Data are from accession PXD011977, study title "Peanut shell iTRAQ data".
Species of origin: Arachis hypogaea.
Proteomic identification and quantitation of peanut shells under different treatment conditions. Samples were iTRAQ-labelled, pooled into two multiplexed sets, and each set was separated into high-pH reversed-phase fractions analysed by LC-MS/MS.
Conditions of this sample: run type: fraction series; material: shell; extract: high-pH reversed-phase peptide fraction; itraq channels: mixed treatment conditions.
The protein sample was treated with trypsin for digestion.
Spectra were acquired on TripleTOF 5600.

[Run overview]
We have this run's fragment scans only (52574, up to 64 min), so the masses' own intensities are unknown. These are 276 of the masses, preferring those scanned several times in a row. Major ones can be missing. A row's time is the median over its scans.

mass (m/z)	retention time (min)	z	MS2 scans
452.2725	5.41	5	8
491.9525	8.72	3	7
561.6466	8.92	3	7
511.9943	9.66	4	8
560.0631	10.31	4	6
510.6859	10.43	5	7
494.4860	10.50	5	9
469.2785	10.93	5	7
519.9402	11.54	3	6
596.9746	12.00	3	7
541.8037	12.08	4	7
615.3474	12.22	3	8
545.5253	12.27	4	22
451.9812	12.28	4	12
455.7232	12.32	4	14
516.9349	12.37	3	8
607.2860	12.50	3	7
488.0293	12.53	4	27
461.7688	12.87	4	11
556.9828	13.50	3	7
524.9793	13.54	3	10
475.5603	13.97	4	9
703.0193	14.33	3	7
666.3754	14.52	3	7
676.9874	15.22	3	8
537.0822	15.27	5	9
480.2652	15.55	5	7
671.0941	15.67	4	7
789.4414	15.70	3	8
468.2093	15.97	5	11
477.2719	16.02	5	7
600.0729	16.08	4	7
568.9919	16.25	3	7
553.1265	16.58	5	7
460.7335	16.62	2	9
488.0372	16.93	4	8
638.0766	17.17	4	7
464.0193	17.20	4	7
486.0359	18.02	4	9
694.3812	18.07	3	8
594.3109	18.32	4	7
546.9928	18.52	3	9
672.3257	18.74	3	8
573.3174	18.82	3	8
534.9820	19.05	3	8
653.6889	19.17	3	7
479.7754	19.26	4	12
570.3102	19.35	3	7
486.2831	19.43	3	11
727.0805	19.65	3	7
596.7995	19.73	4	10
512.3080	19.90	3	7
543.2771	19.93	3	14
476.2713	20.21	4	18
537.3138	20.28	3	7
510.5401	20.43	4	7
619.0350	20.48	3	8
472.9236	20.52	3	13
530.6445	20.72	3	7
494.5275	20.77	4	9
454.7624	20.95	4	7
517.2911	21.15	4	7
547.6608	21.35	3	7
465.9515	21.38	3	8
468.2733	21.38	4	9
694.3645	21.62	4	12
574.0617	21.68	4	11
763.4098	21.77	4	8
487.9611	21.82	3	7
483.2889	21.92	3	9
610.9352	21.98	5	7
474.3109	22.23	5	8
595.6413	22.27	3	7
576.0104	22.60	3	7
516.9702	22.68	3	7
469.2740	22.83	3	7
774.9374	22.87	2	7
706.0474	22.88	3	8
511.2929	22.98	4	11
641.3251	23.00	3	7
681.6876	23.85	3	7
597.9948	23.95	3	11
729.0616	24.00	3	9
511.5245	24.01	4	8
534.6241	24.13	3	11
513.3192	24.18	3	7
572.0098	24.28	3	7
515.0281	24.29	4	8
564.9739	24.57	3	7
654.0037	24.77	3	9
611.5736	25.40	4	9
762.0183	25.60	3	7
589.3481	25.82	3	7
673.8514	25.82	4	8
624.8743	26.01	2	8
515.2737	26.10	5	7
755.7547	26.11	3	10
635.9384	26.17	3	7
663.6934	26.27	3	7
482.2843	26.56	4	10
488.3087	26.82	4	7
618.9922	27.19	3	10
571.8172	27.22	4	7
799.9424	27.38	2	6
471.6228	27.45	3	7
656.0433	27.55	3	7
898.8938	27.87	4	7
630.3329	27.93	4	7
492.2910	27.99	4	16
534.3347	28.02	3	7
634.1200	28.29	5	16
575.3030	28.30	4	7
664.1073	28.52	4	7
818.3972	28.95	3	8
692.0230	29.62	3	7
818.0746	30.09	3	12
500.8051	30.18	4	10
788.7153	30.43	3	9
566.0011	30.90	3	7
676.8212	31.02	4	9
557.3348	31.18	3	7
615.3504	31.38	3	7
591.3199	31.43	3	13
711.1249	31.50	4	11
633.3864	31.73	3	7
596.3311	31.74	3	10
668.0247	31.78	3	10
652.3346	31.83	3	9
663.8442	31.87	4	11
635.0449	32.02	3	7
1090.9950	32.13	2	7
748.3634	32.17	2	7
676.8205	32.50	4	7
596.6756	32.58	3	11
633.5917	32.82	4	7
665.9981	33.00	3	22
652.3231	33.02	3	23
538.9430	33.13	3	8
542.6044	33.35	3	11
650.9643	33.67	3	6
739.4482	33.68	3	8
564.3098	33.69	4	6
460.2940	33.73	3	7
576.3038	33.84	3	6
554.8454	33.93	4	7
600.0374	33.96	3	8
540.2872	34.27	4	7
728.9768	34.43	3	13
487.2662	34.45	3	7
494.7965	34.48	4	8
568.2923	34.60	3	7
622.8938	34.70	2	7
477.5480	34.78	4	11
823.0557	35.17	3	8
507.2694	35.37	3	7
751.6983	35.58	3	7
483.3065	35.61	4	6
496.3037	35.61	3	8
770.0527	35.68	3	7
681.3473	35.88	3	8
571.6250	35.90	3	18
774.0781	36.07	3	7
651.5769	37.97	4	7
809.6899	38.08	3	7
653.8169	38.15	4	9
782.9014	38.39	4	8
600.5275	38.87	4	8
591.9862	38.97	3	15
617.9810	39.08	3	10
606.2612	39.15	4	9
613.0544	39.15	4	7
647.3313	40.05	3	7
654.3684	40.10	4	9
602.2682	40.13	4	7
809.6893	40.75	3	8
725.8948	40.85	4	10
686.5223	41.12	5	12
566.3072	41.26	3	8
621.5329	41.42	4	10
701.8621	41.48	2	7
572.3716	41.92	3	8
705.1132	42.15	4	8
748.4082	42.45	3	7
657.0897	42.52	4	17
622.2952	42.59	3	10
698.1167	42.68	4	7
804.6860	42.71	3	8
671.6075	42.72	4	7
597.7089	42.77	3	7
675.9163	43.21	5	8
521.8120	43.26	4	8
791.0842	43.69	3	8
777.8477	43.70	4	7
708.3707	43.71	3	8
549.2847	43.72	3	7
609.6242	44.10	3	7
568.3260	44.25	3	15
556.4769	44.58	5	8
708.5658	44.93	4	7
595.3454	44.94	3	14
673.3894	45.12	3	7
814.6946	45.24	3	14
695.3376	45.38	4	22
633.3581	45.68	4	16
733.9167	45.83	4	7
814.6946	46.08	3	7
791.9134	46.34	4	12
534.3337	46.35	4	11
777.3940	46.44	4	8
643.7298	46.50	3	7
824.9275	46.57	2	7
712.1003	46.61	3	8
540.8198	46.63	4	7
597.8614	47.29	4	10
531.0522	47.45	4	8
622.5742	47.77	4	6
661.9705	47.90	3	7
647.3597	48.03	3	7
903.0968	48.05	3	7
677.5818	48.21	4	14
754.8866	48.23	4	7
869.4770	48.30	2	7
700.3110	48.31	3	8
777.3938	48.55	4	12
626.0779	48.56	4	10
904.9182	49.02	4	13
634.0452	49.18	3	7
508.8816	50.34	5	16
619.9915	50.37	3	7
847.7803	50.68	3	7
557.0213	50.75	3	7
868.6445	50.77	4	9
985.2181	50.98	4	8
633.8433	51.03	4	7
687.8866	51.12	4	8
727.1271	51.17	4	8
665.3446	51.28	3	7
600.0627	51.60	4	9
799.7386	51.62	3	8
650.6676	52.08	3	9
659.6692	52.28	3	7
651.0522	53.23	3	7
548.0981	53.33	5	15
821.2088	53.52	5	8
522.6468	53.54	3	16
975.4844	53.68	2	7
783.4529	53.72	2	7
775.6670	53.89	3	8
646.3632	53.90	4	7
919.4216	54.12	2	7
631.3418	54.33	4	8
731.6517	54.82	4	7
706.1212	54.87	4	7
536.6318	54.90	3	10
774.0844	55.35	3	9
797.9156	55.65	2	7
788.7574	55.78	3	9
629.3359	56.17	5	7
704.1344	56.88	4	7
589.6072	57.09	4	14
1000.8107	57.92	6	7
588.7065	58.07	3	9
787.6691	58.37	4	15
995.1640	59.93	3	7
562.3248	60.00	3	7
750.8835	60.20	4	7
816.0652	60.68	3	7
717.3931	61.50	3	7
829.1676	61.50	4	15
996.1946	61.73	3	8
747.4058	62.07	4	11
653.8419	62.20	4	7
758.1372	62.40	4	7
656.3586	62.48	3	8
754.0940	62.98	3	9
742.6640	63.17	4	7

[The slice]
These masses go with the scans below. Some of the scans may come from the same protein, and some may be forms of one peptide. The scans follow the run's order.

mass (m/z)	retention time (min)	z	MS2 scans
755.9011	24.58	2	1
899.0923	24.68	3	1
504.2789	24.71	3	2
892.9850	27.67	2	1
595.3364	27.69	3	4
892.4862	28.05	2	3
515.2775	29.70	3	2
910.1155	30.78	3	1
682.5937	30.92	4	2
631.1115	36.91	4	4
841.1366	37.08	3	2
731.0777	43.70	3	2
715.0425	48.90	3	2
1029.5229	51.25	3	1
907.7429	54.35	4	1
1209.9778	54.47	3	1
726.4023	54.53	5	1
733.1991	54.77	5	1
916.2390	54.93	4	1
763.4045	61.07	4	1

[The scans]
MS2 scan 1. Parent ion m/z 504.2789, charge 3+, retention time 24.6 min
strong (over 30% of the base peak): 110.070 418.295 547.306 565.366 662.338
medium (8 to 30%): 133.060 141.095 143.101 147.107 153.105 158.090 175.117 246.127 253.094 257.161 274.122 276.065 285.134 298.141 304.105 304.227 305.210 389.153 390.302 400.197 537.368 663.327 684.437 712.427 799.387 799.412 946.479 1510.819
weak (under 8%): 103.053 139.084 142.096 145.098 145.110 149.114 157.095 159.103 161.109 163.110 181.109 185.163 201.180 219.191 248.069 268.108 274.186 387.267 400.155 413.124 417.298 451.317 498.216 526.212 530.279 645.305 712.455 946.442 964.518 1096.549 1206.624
Peak identities: 175.117 y1+ | 274.186 y2+ | 387.267 y3+ | 547.306 y4+ | 662.338 y5+ | 799.387 y6+ | 400.197 y6++ | 946.442 y7+ | 418.295 b1+ | 565.366 b2+ | 712.427 b3+ | 964.518 b5+ | 158.090 y1-NH3+ | 257.161 y2-NH3+ | 530.279 y4-NH3+ | 645.305 y5-NH3+ | 390.302 a1+ | 537.368 a2+ | 684.437 a3+ | 1510.819 prec+ | 246.127 int C[Carbamidomethyl]L-CO | 248.069 int DC[Carbamidomethyl]-CO | 253.094 int HD | 274.122 int C[Carbamidomethyl]L | 276.065 int DC[Carbamidomethyl] | 285.134 int FH | 413.124 int HDC[Carbamidomethyl] | 110.070 imm. H | 305.210 whole tag
Top candidate: [iTRAQ8plex]-LFFHDC[Carbamidomethyl]LVR
Reliability: firm
Protein: Peroxidase (Ahy_B01g055054, A0A445AUY4)

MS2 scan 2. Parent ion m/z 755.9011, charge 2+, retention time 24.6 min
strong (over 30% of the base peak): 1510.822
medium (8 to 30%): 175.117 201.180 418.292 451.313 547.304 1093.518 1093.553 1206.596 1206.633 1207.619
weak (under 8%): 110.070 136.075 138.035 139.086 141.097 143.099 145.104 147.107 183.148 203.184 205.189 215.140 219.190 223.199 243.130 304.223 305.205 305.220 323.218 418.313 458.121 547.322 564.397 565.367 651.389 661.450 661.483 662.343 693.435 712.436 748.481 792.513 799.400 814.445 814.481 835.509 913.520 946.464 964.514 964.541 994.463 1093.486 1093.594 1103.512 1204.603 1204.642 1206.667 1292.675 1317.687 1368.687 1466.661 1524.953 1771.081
Same neutral mass as scan 1, at another charge and at about the same time. Recurring here: that scan's b1+, b2+, b3+, b5+, y1+, y4+ and y6+.
Peak identities: 175.117 y1+ | 547.304 y4+ | 799.400 y6+ | 946.464 y7+ | 1093.518 y8+ | 418.292 b1+ | 565.367 b2+ | 712.436 b3+ | 964.514 b5+ | 1510.822 prec+ | 110.070 imm. H
Top candidate: [iTRAQ8plex]-LFFHDC[Carbamidomethyl]LVR
Reliability: firm
Protein: Peroxidase (Ahy_B01g055054, A0A445AUY4)

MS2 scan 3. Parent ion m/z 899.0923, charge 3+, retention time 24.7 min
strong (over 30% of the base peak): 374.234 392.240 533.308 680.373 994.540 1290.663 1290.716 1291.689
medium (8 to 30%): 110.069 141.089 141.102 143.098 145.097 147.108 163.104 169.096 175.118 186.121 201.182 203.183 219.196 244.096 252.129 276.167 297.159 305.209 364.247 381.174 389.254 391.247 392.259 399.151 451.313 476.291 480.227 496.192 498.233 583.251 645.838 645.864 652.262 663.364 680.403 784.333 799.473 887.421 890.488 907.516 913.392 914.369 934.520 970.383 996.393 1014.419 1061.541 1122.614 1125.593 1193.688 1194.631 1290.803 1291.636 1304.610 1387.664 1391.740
Peak identities: 175.118 y1+ | 276.167 y2+ | 389.254 y3+ | 476.291 y4+ | 533.308 y5+ | 680.373 y6+ | 907.516 y8+ | 994.540 y9+ | 1122.614 y10+ | 1290.663 y12+ | 645.838 y12++ | 1391.740 y13+ | 392.240 b1+ | 1304.610 b10+ | 186.121 y3-H2O++ | 890.488 y8-NH3+ | 1387.664 b11-H2O+ | 364.247 a1+ | 297.159 int PAQ | 399.151 int PADD | 498.233 int PAQSN
Top candidate: [iTRAQ8plex]-SPPADDSSNETPAQSNIFGSITR
Reliability: firm
Protein: Uncharacterized protein (Ahy_A09g042160, A0A445BF05)

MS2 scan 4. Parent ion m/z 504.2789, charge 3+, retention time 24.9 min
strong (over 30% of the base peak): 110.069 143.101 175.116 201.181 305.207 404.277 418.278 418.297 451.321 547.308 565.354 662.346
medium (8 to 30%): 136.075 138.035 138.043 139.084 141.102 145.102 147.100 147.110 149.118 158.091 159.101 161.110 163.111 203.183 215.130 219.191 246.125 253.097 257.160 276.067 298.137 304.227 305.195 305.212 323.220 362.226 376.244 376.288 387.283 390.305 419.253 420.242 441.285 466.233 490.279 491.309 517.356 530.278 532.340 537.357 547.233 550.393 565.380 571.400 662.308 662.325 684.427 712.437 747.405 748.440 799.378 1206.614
The same precursor as scan 1 and at about the same time. Recurring here: that scan's b1+, b2+, b3+, y1+, y4+, y5+ and y6+.
Peak identities: 175.116 y1+ | 547.308 y4+ | 662.325 y5+ | 799.378 y6+ | 418.297 b1+ | 565.354 b2+ | 712.437 b3+ | 158.091 y1-NH3+ | 257.160 y2-NH3+ | 530.278 y4-NH3+ | 390.305 a1+ | 537.357 a2+ | 684.427 a3+ | 110.069 imm. H | 305.212 whole tag
Top candidate: [iTRAQ8plex]-LFFHDC[Carbamidomethyl]LVR
Reliability: firm
Protein: Peroxidase (Ahy_B01g055054, A0A445AUY4)

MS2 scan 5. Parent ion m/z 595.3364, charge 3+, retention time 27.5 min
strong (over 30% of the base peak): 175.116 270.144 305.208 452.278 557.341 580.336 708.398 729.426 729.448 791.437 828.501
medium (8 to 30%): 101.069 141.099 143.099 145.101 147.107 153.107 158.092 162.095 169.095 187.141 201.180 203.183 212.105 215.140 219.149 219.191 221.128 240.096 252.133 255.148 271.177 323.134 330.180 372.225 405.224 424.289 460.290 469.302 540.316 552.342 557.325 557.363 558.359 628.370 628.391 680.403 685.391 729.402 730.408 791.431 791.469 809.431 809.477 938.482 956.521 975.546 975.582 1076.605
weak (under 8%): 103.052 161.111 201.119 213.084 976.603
Peak identities: 175.116 y1+ | 460.290 y4+ | 557.341 y5+ | 628.370 y6+ | 729.426 y7+ | 828.501 y8+ | 975.546 y9+ | 1076.605 y10+ | 452.278 b1+ | 580.336 b2+ | 708.398 b3+ | 809.431 b4+ | 956.521 b5+ | 158.092 y1-NH3+ | 271.177 y2-NH3+ | 372.225 y3-NH3+ | 540.316 y5-NH3+ | 791.437 b4-H2O+ | 424.289 a1+ | 552.342 a2+ | 680.403 a3+ | 169.095 int AP | 215.140 int TL | 252.133 int TAP-H2O | 270.144 int TAP
Top candidate: [iTRAQ8plex]-FQQTFVTAPATLR
Reliability: firm
Protein: Peroxidase (Ahy_B01g055054, A0A445AUY4)

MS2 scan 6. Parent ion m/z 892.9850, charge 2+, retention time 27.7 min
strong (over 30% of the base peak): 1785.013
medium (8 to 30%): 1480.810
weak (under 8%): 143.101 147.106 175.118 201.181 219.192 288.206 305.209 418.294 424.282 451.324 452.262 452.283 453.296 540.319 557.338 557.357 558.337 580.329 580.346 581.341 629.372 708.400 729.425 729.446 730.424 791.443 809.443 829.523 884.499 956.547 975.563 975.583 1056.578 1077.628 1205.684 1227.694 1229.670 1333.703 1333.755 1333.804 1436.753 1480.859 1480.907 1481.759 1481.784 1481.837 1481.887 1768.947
Peak identities: 175.118 y1+ | 288.206 y2+ | 557.338 y5+ | 729.425 y7+ | 975.563 y9+ | 452.283 b1+ | 580.346 b2+ | 708.400 b3+ | 809.443 b4+ | 540.319 y5-NH3+ | 791.443 b4-H2O+ | 424.282 a1+ | 558.337 y5+ isotope | 730.424 y7+ isotope
Top candidate: [iTRAQ8plex]-FQQTFVTAPATLR at M+1
Reliability: fair
Protein: Peroxidase (Ahy_B01g055054, A0A445AUY4), if the peptide is right

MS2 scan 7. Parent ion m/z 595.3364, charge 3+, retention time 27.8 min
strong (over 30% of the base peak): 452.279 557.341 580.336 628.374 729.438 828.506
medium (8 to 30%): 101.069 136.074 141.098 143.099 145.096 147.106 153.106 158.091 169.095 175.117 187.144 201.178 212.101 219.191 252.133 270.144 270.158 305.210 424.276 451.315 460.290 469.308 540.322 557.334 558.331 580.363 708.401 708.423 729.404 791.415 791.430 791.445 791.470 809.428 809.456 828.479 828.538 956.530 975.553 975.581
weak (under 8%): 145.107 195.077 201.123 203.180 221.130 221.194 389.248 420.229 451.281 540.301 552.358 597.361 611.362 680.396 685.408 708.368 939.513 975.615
The same precursor as scan 5 and at about the same time. Recurring here: that scan's b5+, y1+, y4+, y5+, y6+, y7+, y8+ and y9+.
Peak identities: 175.117 y1+ | 389.248 y3+ | 460.290 y4+ | 557.341 y5+ | 628.374 y6+ | 729.438 y7+ | 828.506 y8+ | 975.553 y9+ | 452.279 b1+ | 580.336 b2+ | 708.401 b3+ | 809.456 b4+ | 956.530 b5+ | 158.091 y1-NH3+ | 540.322 y5-NH3+ | 611.362 y6-NH3+ | 791.430 b4-H2O+ | 680.396 a3+ | 169.095 int AP | 201.123 int VT | 252.133 int TAP-H2O | 270.144 int TAP
Top candidate: [iTRAQ8plex]-FQQTFVTAPATLR
Reliability: firm
Protein: Peroxidase (Ahy_B01g055054, A0A445AUY4)

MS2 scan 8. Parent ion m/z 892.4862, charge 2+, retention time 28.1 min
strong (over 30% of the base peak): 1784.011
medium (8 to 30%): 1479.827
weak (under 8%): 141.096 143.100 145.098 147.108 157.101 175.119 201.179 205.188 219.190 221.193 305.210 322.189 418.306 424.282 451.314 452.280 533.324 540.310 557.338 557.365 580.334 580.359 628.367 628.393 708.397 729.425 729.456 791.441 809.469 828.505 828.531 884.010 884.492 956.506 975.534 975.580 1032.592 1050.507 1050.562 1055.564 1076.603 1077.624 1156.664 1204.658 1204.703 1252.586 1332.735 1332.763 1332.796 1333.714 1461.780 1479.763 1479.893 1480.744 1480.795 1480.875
Same neutral mass as scan 5, at another charge. Shared peaks include scan 5's b3+, b5+, y1+, y5+, y6+, y7+, y8+ and y10+.
Peak identities: 175.119 y1+ | 557.338 y5+ | 628.367 y6+ | 729.425 y7+ | 828.505 y8+ | 975.580 y9+ | 1076.603 y10+ | 1204.658 y11+ | 1332.735 y12+ | 452.280 b1+ | 580.334 b2+ | 708.397 b3+ | 956.506 b5+ | 1055.564 b6+ | 540.310 y5-NH3+ | 791.441 b4-H2O+ | 1479.763 b11-NH3+ | 424.282 a1+ | 305.210 whole tag
Top candidate: [iTRAQ8plex]-FQQTFVTAPATLR
Reliability: firm
Protein: Peroxidase (Ahy_B01g055054, A0A445AUY4)

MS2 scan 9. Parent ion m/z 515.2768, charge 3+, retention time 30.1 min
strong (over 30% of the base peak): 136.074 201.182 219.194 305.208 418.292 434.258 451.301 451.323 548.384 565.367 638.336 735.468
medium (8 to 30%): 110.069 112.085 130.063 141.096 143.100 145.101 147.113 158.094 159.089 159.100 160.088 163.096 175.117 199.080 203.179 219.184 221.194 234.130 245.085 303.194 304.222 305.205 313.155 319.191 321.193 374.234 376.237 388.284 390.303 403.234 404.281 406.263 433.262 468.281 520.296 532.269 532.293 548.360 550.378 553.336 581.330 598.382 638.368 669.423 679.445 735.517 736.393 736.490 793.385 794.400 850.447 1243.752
Peak identities: 175.117 y1+ | 403.234 y3+ | 532.269 y4+ | 793.385 y6+ | 434.258 b1+ | 581.330 b2+ | 638.336 b3+ | 158.094 y1-NH3+ | 406.263 a1+ | 553.336 a2+ | 112.085 imm. R-NH3
Top candidate: [iTRAQ8plex]-EFGLNFEEVR
Reliability: fair
Protein: Tetrapyrrole biosynthesis uroporphyrinogen III synthase domain-containing protein (Ahy_A03g014579, A0A445DY34), if the peptide is right

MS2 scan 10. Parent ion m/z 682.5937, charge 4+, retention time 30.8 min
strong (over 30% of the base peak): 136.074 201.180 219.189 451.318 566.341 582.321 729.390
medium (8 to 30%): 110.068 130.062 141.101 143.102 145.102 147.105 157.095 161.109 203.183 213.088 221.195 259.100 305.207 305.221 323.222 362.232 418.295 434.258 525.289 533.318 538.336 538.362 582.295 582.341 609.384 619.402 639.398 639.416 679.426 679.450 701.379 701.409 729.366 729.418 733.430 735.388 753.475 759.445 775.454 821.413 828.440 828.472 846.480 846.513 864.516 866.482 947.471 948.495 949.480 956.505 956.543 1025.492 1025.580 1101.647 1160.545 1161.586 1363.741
Peak identities: 451.318 y1+ | 566.341 y2+ | 679.426 y3+ | 864.516 y5+ | 362.232 b1+ | 525.289 b2+ | 582.321 b3+ | 729.390 b4+ | 828.440 b5+ | 956.505 b6+ | 733.430 y4-NH3+ | 846.513 y5-H2O+ | 136.074 imm. Y
Top candidate: [iTRAQ8plex]-GYGFVQFDTEESAQNAIDK[iTRAQ8plex]
Reliability: firm
Protein: Polyadenylate-binding protein (Ahy_A06g030930, A0A445CXW8)

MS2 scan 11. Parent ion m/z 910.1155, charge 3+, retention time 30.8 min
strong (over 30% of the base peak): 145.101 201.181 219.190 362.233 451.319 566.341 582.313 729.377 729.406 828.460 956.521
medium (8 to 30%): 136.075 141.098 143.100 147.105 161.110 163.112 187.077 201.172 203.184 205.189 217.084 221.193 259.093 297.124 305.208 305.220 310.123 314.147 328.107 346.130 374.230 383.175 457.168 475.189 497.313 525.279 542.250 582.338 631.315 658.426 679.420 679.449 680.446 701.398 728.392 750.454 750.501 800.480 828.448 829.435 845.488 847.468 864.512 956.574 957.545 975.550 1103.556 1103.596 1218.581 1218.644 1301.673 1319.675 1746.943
Peak identities: 451.319 y1+ | 566.341 y2+ | 679.420 y3+ | 750.454 y4+ | 864.512 y5+ | 362.233 b1+ | 582.313 b3+ | 729.377 b4+ | 828.460 b5+ | 956.521 b6+ | 1103.596 b7+ | 1319.675 b9+ | 847.468 y5-NH3+ | 975.550 y6-NH3+ | 259.093 int EE | 314.147 int AQN | 136.075 imm. Y
Top candidate: [iTRAQ8plex]-GYGFVQFDTEESAQNAIDK[iTRAQ8plex] at M+1
Reliability: good
Protein: Polyadenylate-binding protein (Ahy_A06g030930, A0A445CXW8)

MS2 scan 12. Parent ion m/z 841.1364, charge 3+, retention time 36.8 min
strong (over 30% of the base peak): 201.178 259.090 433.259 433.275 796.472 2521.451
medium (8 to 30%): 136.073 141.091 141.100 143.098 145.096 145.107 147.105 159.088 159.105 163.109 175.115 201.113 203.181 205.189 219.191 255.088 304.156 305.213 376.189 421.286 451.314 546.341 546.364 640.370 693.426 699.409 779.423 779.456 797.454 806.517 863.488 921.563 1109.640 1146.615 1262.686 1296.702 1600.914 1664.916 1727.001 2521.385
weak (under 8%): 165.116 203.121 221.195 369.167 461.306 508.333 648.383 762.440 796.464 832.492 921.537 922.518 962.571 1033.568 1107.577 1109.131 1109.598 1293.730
Peak identities: 376.189 y3+ | 699.409 y6+ | 796.464 y7+ | 1600.914 y11+ | 433.275 b1+ | 546.364 b2+ | 693.426 b3+ | 806.517 b4+ | 921.537 b5+ | 1107.577 b7+ | 863.488 b9++ | 779.456 y7-NH3+ | 2521.451 prec+ | 305.213 whole tag
Top candidate: [iTRAQ8plex]-QLFIDGEWK[iTRAQ8plex]PPILSNR
Reliability: firm
Protein: aminobutyraldehyde dehydrogenase (Ahy_B01g057143, A0A445B0H8)

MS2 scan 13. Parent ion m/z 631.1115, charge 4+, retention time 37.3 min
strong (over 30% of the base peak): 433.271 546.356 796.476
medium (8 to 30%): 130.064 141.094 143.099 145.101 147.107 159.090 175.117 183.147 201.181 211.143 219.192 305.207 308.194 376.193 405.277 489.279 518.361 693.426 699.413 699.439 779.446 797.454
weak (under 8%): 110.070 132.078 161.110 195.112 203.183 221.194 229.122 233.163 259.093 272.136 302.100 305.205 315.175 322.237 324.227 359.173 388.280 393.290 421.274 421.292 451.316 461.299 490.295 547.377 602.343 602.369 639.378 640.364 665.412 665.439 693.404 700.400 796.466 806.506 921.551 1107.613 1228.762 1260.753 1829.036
Same neutral mass as scan 12, in a different charge state. The peaks in common include scan 12's b1+, b2+, b3+, b4+, b5+, y3+, y6+ and y7+.
Peak identities: 175.117 y1+ | 376.193 y3+ | 489.279 y4+ | 602.369 y5+ | 699.413 y6+ | 796.466 y7+ | 1228.762 y8+ | 1829.036 y13+ | 433.271 b1+ | 546.356 b2+ | 693.426 b3+ | 806.506 b4+ | 921.551 b5+ | 1107.613 b7+ | 272.136 y2-NH3+ | 359.173 y3-NH3+ | 779.446 y7-NH3+ | 405.277 a1+ | 518.361 a2+ | 665.439 a3+ | 183.147 int PI-CO | 195.112 int PP | 211.143 int PI | 302.100 int DGE | 308.194 int PPI | 324.227 int PIL | 159.090 imm. W
Top candidate: [iTRAQ8plex]-QLFIDGEWK[iTRAQ8plex]PPILSNR
Reliability: firm
Protein: aminobutyraldehyde dehydrogenase (Ahy_B01g057143, A0A445B0H8)

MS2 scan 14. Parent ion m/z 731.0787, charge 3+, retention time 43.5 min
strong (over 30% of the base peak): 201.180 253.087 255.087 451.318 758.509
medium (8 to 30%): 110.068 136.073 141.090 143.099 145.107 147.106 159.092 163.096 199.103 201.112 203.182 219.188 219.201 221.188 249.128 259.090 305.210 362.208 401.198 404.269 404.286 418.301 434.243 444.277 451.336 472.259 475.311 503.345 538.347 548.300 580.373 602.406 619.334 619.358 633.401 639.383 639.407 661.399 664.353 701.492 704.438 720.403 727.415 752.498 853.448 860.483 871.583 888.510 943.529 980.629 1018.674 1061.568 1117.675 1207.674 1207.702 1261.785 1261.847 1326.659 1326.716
Peak identities: 451.318 y1+ | 538.347 y2+ | 639.407 y3+ | 548.300 b2+ | 619.334 b3+ | 860.483 b5+ | 1326.716 b9+ | 720.403 b10++ | 943.529 b6-H2O+
Top candidate: [iTRAQ8plex]-QDALQTLHDLITSK[iTRAQ8plex]
Reliability: good
Protein: Eukaryotic translation initiation factor 3 subunit A (Ahy_B06g081995, A0A444YMJ1)

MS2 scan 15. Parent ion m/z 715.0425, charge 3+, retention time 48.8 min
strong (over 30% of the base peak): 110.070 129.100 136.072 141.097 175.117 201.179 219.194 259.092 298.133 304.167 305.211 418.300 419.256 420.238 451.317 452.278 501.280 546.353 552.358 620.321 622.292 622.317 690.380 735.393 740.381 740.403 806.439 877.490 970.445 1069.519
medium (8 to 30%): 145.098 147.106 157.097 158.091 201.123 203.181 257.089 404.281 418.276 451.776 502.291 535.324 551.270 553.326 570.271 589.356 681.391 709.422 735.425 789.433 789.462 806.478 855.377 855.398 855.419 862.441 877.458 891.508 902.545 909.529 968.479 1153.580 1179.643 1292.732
Peak identities: 175.117 y1+ | 570.271 y4+ | 740.381 y6+ | 855.398 y7+ | 968.479 y8+ | 1153.580 y10+ | 862.441 y16++ | 420.238 b1+ | 551.270 b2+ | 622.317 b3+ | 735.393 b4+ | 806.439 b5+ | 877.490 b6+ | 158.091 y1-NH3+ | 305.211 whole tag
Top candidate: [iTRAQ8plex]-DMALAAINALN[Deamidated]GIYTMR
Reliability: firm
Protein: Flowering time control protein FCA (Ahy_A01g001100, A0A445EM28)

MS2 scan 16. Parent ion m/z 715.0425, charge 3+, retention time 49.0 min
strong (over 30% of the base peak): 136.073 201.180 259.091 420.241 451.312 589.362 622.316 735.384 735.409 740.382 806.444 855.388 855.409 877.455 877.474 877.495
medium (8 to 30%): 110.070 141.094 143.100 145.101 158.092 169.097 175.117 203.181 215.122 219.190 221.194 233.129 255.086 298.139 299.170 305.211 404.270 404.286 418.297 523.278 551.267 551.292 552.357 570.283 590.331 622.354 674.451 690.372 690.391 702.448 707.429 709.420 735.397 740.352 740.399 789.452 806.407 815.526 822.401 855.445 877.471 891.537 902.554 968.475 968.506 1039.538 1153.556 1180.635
Same precursor as scan 15 and at about the same time. The peaks in common include scan 15's b4+, b5+, b6+, y1+, y6+, y7+, y8+ and y10+.
Peak identities: 175.117 y1+ | 740.382 y6+ | 855.409 y7+ | 968.475 y8+ | 1039.538 y9+ | 1153.556 y10+ | 420.241 b1+ | 622.316 b3+ | 735.397 b4+ | 806.444 b5+ | 877.474 b6+ | 158.092 y1-NH3+ | 523.278 a2+ | 299.170 int AIN | 136.073 imm. Y | 305.211 whole tag
Top candidate: [iTRAQ8plex]-DMALAAINALN[Deamidated]GIYTMR
Reliability: firm
Protein: Flowering time control protein FCA (Ahy_A01g001100, A0A445EM28)

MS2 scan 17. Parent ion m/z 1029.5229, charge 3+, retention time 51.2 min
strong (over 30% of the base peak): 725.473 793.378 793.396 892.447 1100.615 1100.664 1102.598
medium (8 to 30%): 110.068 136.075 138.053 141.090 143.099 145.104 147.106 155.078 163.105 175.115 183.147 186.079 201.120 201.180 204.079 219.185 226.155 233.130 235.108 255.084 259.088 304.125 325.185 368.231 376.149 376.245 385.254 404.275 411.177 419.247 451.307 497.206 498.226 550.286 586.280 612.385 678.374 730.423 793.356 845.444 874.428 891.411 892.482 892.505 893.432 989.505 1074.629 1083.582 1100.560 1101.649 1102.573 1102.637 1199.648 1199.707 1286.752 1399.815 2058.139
Peak identities: 385.254 y3+ | 612.385 y6+ | 725.473 y7+ | 1100.615 y10+ | 1399.815 y13+ | 550.286 b2+ | 793.378 b4+ | 892.447 b5+ | 989.505 b6+ | 1102.598 b7+ | 1199.648 b8+ | 368.231 y3-NH3+ | 1083.582 y10-NH3+ | 874.428 b5-H2O+ | 376.149 int PYD | 136.075 imm. Y
Top candidate: [iTRAQ8plex]-NMQDVPLPGVAGGM[Oxidation]LSVPYDIGGLPIR
Reliability: good
Protein: Polyadenylate-binding protein (Ahy_A06g030930, A0A445CXW8)

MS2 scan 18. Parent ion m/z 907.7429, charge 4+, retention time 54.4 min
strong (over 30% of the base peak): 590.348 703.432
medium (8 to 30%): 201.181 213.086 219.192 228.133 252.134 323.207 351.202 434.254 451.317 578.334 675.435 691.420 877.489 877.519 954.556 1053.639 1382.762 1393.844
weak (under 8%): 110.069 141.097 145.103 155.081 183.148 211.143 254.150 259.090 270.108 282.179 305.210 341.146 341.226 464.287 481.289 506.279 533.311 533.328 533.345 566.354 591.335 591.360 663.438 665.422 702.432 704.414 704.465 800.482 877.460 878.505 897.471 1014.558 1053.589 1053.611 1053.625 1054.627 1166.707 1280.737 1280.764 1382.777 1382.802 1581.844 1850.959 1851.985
Peak identities: 451.317 y1+ | 566.354 y2+ | 665.422 y3+ | 877.489 y5+ | 1014.558 y6+ | 1382.762 y10+ | 1581.844 y13+ | 897.471 y15++ | 1850.959 y16+ | 434.254 b1+ | 533.328 b2+ | 590.348 b3+ | 703.432 b4+ | 800.482 b5+ | 954.556 b7+ | 1053.625 b8+ | 1166.707 b9+ | 1280.764 b10+ | 1393.844 b11+ | 675.435 a4+ | 155.081 int PG | 183.148 int LP-CO | 211.143 int LP | 213.086 int PD | 228.133 int LN | 252.134 int PPG | 254.150 int PGV | 270.108 int GPD | 341.146 int GPDA | 351.202 int PPGV | 464.287 int PPGVL | 578.334 int PPGVLN | 110.069 imm. H
Top candidate: [iTRAQ8plex]-EVGLPPGVLNILTGLGPDAGAPLASHPDVDK[iTRAQ8plex]
Reliability: firm
Protein: a variant or close relative of aminobutyraldehyde dehydrogenase (Ahy_B01g057143, A0A445B0H8)

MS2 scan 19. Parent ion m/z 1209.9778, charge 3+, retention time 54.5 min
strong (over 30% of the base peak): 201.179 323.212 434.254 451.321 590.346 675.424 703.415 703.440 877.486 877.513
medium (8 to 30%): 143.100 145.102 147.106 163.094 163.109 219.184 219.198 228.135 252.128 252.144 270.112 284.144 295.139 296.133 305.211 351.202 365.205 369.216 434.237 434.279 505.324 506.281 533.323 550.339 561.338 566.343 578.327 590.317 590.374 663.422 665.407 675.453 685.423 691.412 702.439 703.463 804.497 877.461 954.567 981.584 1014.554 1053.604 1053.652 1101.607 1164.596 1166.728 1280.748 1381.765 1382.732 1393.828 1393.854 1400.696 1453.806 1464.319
Same neutral mass as scan 18, in a different charge state and at about the same time. Shared peaks include scan 18's b10+, b11+, y1+, y2+, y3+, y5+, y6+ and y10+.
Peak identities: 451.321 y1+ | 566.343 y2+ | 665.407 y3+ | 877.486 y5+ | 1014.554 y6+ | 1382.732 y10+ | 1453.806 y11+ | 434.254 b1+ | 533.323 b2+ | 590.346 b3+ | 703.440 b4+ | 954.567 b7+ | 1053.604 b8+ | 1166.728 b9+ | 1280.748 b10+ | 1393.828 b11+ | 685.423 b4-H2O+ | 505.324 a2+ | 228.135 int GLG | 296.133 int ASH | 351.202 int PPGV | 578.327 int PPGVLN | 305.211 whole tag
Top candidate: [iTRAQ8plex]-EVGLPPGVLNILTGLGPDAGAPLASHPDVDK[iTRAQ8plex]
Reliability: firm
Protein: a variant or close relative of aminobutyraldehyde dehydrogenase (Ahy_B01g057143, A0A445B0H8)

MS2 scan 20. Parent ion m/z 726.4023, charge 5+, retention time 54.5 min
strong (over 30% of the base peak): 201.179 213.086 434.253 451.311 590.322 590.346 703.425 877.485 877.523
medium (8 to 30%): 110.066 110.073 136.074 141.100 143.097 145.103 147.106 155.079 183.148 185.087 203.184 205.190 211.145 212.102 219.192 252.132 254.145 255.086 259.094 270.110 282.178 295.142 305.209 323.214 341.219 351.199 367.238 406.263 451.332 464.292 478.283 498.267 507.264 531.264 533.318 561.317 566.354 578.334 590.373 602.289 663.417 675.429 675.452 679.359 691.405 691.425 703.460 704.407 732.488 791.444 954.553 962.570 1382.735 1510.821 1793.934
Same neutral mass as scan 18, in a different charge state and at about the same time. The peaks in common include scan 18's b2+, b3+, b4+, b7+, y1+, y2+, y5+ and y10+.
Peak identities: 451.311 y1+ | 566.354 y2+ | 877.485 y5+ | 1382.735 y10+ | 1510.821 y12+ | 791.444 y13++ | 1793.934 y15+ | 434.253 b1+ | 533.318 b2+ | 590.346 b3+ | 703.425 b4+ | 954.553 b7+ | 406.263 a1+ | 675.429 a4+ | 252.132 int PPG | 270.110 int GPD | 282.178 int APL | 341.219 int LNI | 351.199 int PPGV | 110.073 imm. H | 305.209 whole tag
Top candidate: [iTRAQ8plex]-EVGLPPGVLNILTGLGPDAGAPLASHPDVDK[iTRAQ8plex]
Reliability: good
Protein: a variant or close relative of aminobutyraldehyde dehydrogenase (Ahy_B01g057143, A0A445B0H8)

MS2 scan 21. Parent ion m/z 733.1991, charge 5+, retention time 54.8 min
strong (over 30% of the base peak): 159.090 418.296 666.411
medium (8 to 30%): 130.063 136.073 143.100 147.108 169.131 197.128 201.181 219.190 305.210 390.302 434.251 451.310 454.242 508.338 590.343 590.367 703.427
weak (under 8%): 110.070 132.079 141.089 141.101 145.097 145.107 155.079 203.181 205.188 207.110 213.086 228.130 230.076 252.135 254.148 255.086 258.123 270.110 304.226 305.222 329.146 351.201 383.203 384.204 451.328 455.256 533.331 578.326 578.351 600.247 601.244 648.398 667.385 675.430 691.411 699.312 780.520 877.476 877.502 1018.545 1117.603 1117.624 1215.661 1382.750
Peak identities: 451.310 y1+ | 877.502 y5+ | 1382.750 y10+ | 434.251 b1+ | 533.331 b2+ | 590.343 b3+ | 703.427 b4+ | 648.398 y3-NH3+ | 675.430 a4+ | 110.070 imm. H | 305.210 whole tag
Top candidate: [iTRAQ8plex]-EVGLPPGVLNILTGFGPDAGAPLASHPDVDK[iTRAQ8plex]
Reliability: tentative
Protein: aminobutyraldehyde dehydrogenase (Ahy_B01g057143, A0A445B0H8), if the peptide is right

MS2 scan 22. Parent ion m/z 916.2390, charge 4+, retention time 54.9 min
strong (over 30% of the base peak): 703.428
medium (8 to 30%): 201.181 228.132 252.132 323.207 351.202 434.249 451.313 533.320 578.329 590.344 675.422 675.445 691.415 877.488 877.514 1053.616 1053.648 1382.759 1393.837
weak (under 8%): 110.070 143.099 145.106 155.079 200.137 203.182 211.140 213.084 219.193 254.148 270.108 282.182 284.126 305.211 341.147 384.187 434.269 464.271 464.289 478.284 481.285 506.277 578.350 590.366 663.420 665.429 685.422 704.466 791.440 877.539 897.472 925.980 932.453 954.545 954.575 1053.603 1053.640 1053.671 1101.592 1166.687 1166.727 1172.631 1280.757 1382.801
Peak identities: 451.313 y1+ | 877.488 y5+ | 1101.592 y7+ | 1172.631 y8+ | 1382.759 y10+ | 791.440 y13++ | 897.472 y15++ | 925.980 y16++ | 434.249 b1+ | 533.320 b2+ | 590.344 b3+ | 703.428 b4+ | 954.545 b7+ | 1053.616 b8+ | 1166.727 b9+ | 1280.757 b10+ | 1393.837 b11+ | 685.422 b4-H2O+ | 200.137 int LN-CO | 228.132 int LN | 252.132 int PPG | 254.148 int PGV | 270.108 int GPD | 282.182 int APL | 284.126 int PDA | 341.147 int GPDA | 351.202 int PPGV | 464.289 int PPGVL | 578.329 int PPGVLN | 110.070 imm. H | 305.211 whole tag
Top candidate: [iTRAQ8plex]-EVGLPPGVLNILTGFGPDAGAPLASHPDVDK[iTRAQ8plex]
Reliability: firm
Protein: aminobutyraldehyde dehydrogenase (Ahy_B01g057143, A0A445B0H8)

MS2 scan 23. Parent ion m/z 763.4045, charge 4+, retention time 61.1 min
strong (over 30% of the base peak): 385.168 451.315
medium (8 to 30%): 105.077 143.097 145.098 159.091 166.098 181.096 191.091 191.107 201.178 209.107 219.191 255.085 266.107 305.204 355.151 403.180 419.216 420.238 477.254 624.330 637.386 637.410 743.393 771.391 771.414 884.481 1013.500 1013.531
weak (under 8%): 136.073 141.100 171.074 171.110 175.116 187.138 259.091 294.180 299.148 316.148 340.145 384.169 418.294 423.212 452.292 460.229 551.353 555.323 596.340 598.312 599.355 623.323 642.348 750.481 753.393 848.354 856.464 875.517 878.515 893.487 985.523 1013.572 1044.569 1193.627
Peak identities: 451.315 y1+ | 637.386 y2+ | 750.481 y3+ | 420.238 b1+ | 477.254 b2+ | 624.330 b3+ | 771.391 b4+ | 884.481 b5+ | 1013.531 b6+ | 460.229 b2-NH3+ | 753.393 b4-H2O+ | 1193.627 b8-H2O+ | 596.340 a3+ | 985.523 a6+ | 316.148 int TDV | 159.091 imm. W
Top candidate: [iTRAQ8plex]-N[Deamidated]GFFIEPTIITDVTTSMQIWK[iTRAQ8plex]
Reliability: good
Protein: aminobutyraldehyde dehydrogenase (Ahy_B01g057143, A0A445B0H8)

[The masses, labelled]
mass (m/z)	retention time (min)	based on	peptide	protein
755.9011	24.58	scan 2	[iTRAQ8plex]-LFFHDC[Carbamidomethyl]LVR	Peroxidase (A0A445AUY4)
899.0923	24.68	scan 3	[iTRAQ8plex]-SPPADDSSNETPAQSNIFGSITR	Uncharacterized protein (A0A445BF05)
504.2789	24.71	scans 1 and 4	[iTRAQ8plex]-LFFHDC[Carbamidomethyl]LVR	Peroxidase (A0A445AUY4)
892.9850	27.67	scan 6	[iTRAQ8plex]-FQQTFVTAPATLR at M+1 (uncertain)	Peroxidase (A0A445AUY4), if the peptide is right
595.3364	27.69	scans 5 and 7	[iTRAQ8plex]-FQQTFVTAPATLR	Peroxidase (A0A445AUY4)
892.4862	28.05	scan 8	[iTRAQ8plex]-FQQTFVTAPATLR	Peroxidase (A0A445AUY4)
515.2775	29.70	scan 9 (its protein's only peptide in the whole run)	[iTRAQ8plex]-EFGLNFEEVR (uncertain)	Tetrapyrrole biosynthesis uroporphyrinogen III synthase domain-containing protein (A0A445DY34), if the peptide is right (rests on one peptide)
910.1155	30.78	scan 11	[iTRAQ8plex]-GYGFVQFDTEESAQNAIDK[iTRAQ8plex] at M+1	Polyadenylate-binding protein (A0A445CXW8)
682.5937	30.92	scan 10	[iTRAQ8plex]-GYGFVQFDTEESAQNAIDK[iTRAQ8plex]	Polyadenylate-binding protein (A0A445CXW8)
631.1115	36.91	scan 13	[iTRAQ8plex]-QLFIDGEWK[iTRAQ8plex]PPILSNR	aminobutyraldehyde dehydrogenase (A0A445B0H8)
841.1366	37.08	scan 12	[iTRAQ8plex]-QLFIDGEWK[iTRAQ8plex]PPILSNR	aminobutyraldehyde dehydrogenase (A0A445B0H8)
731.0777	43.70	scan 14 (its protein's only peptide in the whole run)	[iTRAQ8plex]-QDALQTLHDLITSK[iTRAQ8plex]	Eukaryotic translation initiation factor 3 subunit A (A0A444YMJ1) (rests on one peptide)
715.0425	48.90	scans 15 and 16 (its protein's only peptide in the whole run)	[iTRAQ8plex]-DMALAAINALN[Deamidated]GIYTMR	Flowering time control protein FCA (A0A445EM28) (rests on one peptide)
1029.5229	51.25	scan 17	[iTRAQ8plex]-NMQDVPLPGVAGGM[Oxidation]LSVPYDIGGLPIR	Polyadenylate-binding protein (A0A445CXW8)
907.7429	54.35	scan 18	[iTRAQ8plex]-EVGLPPGVLNILTGLGPDAGAPLASHPDVDK[iTRAQ8plex]	a variant or close relative of aminobutyraldehyde dehydrogenase (A0A445B0H8)
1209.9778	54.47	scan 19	[iTRAQ8plex]-EVGLPPGVLNILTGLGPDAGAPLASHPDVDK[iTRAQ8plex]	a variant or close relative of aminobutyraldehyde dehydrogenase (A0A445B0H8)
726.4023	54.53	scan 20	[iTRAQ8plex]-EVGLPPGVLNILTGLGPDAGAPLASHPDVDK[iTRAQ8plex]	a variant or close relative of aminobutyraldehyde dehydrogenase (A0A445B0H8)
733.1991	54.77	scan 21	[iTRAQ8plex]-EVGLPPGVLNILTGFGPDAGAPLASHPDVDK[iTRAQ8plex] (uncertain)	aminobutyraldehyde dehydrogenase (A0A445B0H8), if the peptide is right
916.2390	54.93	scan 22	[iTRAQ8plex]-EVGLPPGVLNILTGFGPDAGAPLASHPDVDK[iTRAQ8plex]	aminobutyraldehyde dehydrogenase (A0A445B0H8)
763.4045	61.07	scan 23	[iTRAQ8plex]-N[Deamidated]GFFIEPTIITDVTTSMQIWK[iTRAQ8plex]	aminobutyraldehyde dehydrogenase (A0A445B0H8)

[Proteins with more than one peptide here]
- Scans 1, 2, 4, 5, 7 and 8: 2 peptides of Peroxidase (Ahy_B01g055054, A0A445AUY4). These scans cover residues 51-72 of its 328 residues. Scan 6 may belong here too.
- Scans 10, 11 and 17: 2 peptides of Polyadenylate-binding protein (Ahy_A06g030930, A0A445CXW8). These scans cover residues 171-189 and 528-554 of its 659 residues.
- Scans 12, 13, 18, 19, 20, 22 and 23: 4 peptides of aminobutyraldehyde dehydrogenase (Ahy_B01g057143, A0A445B0H8) or of its close relatives. Scan 21 may belong here too.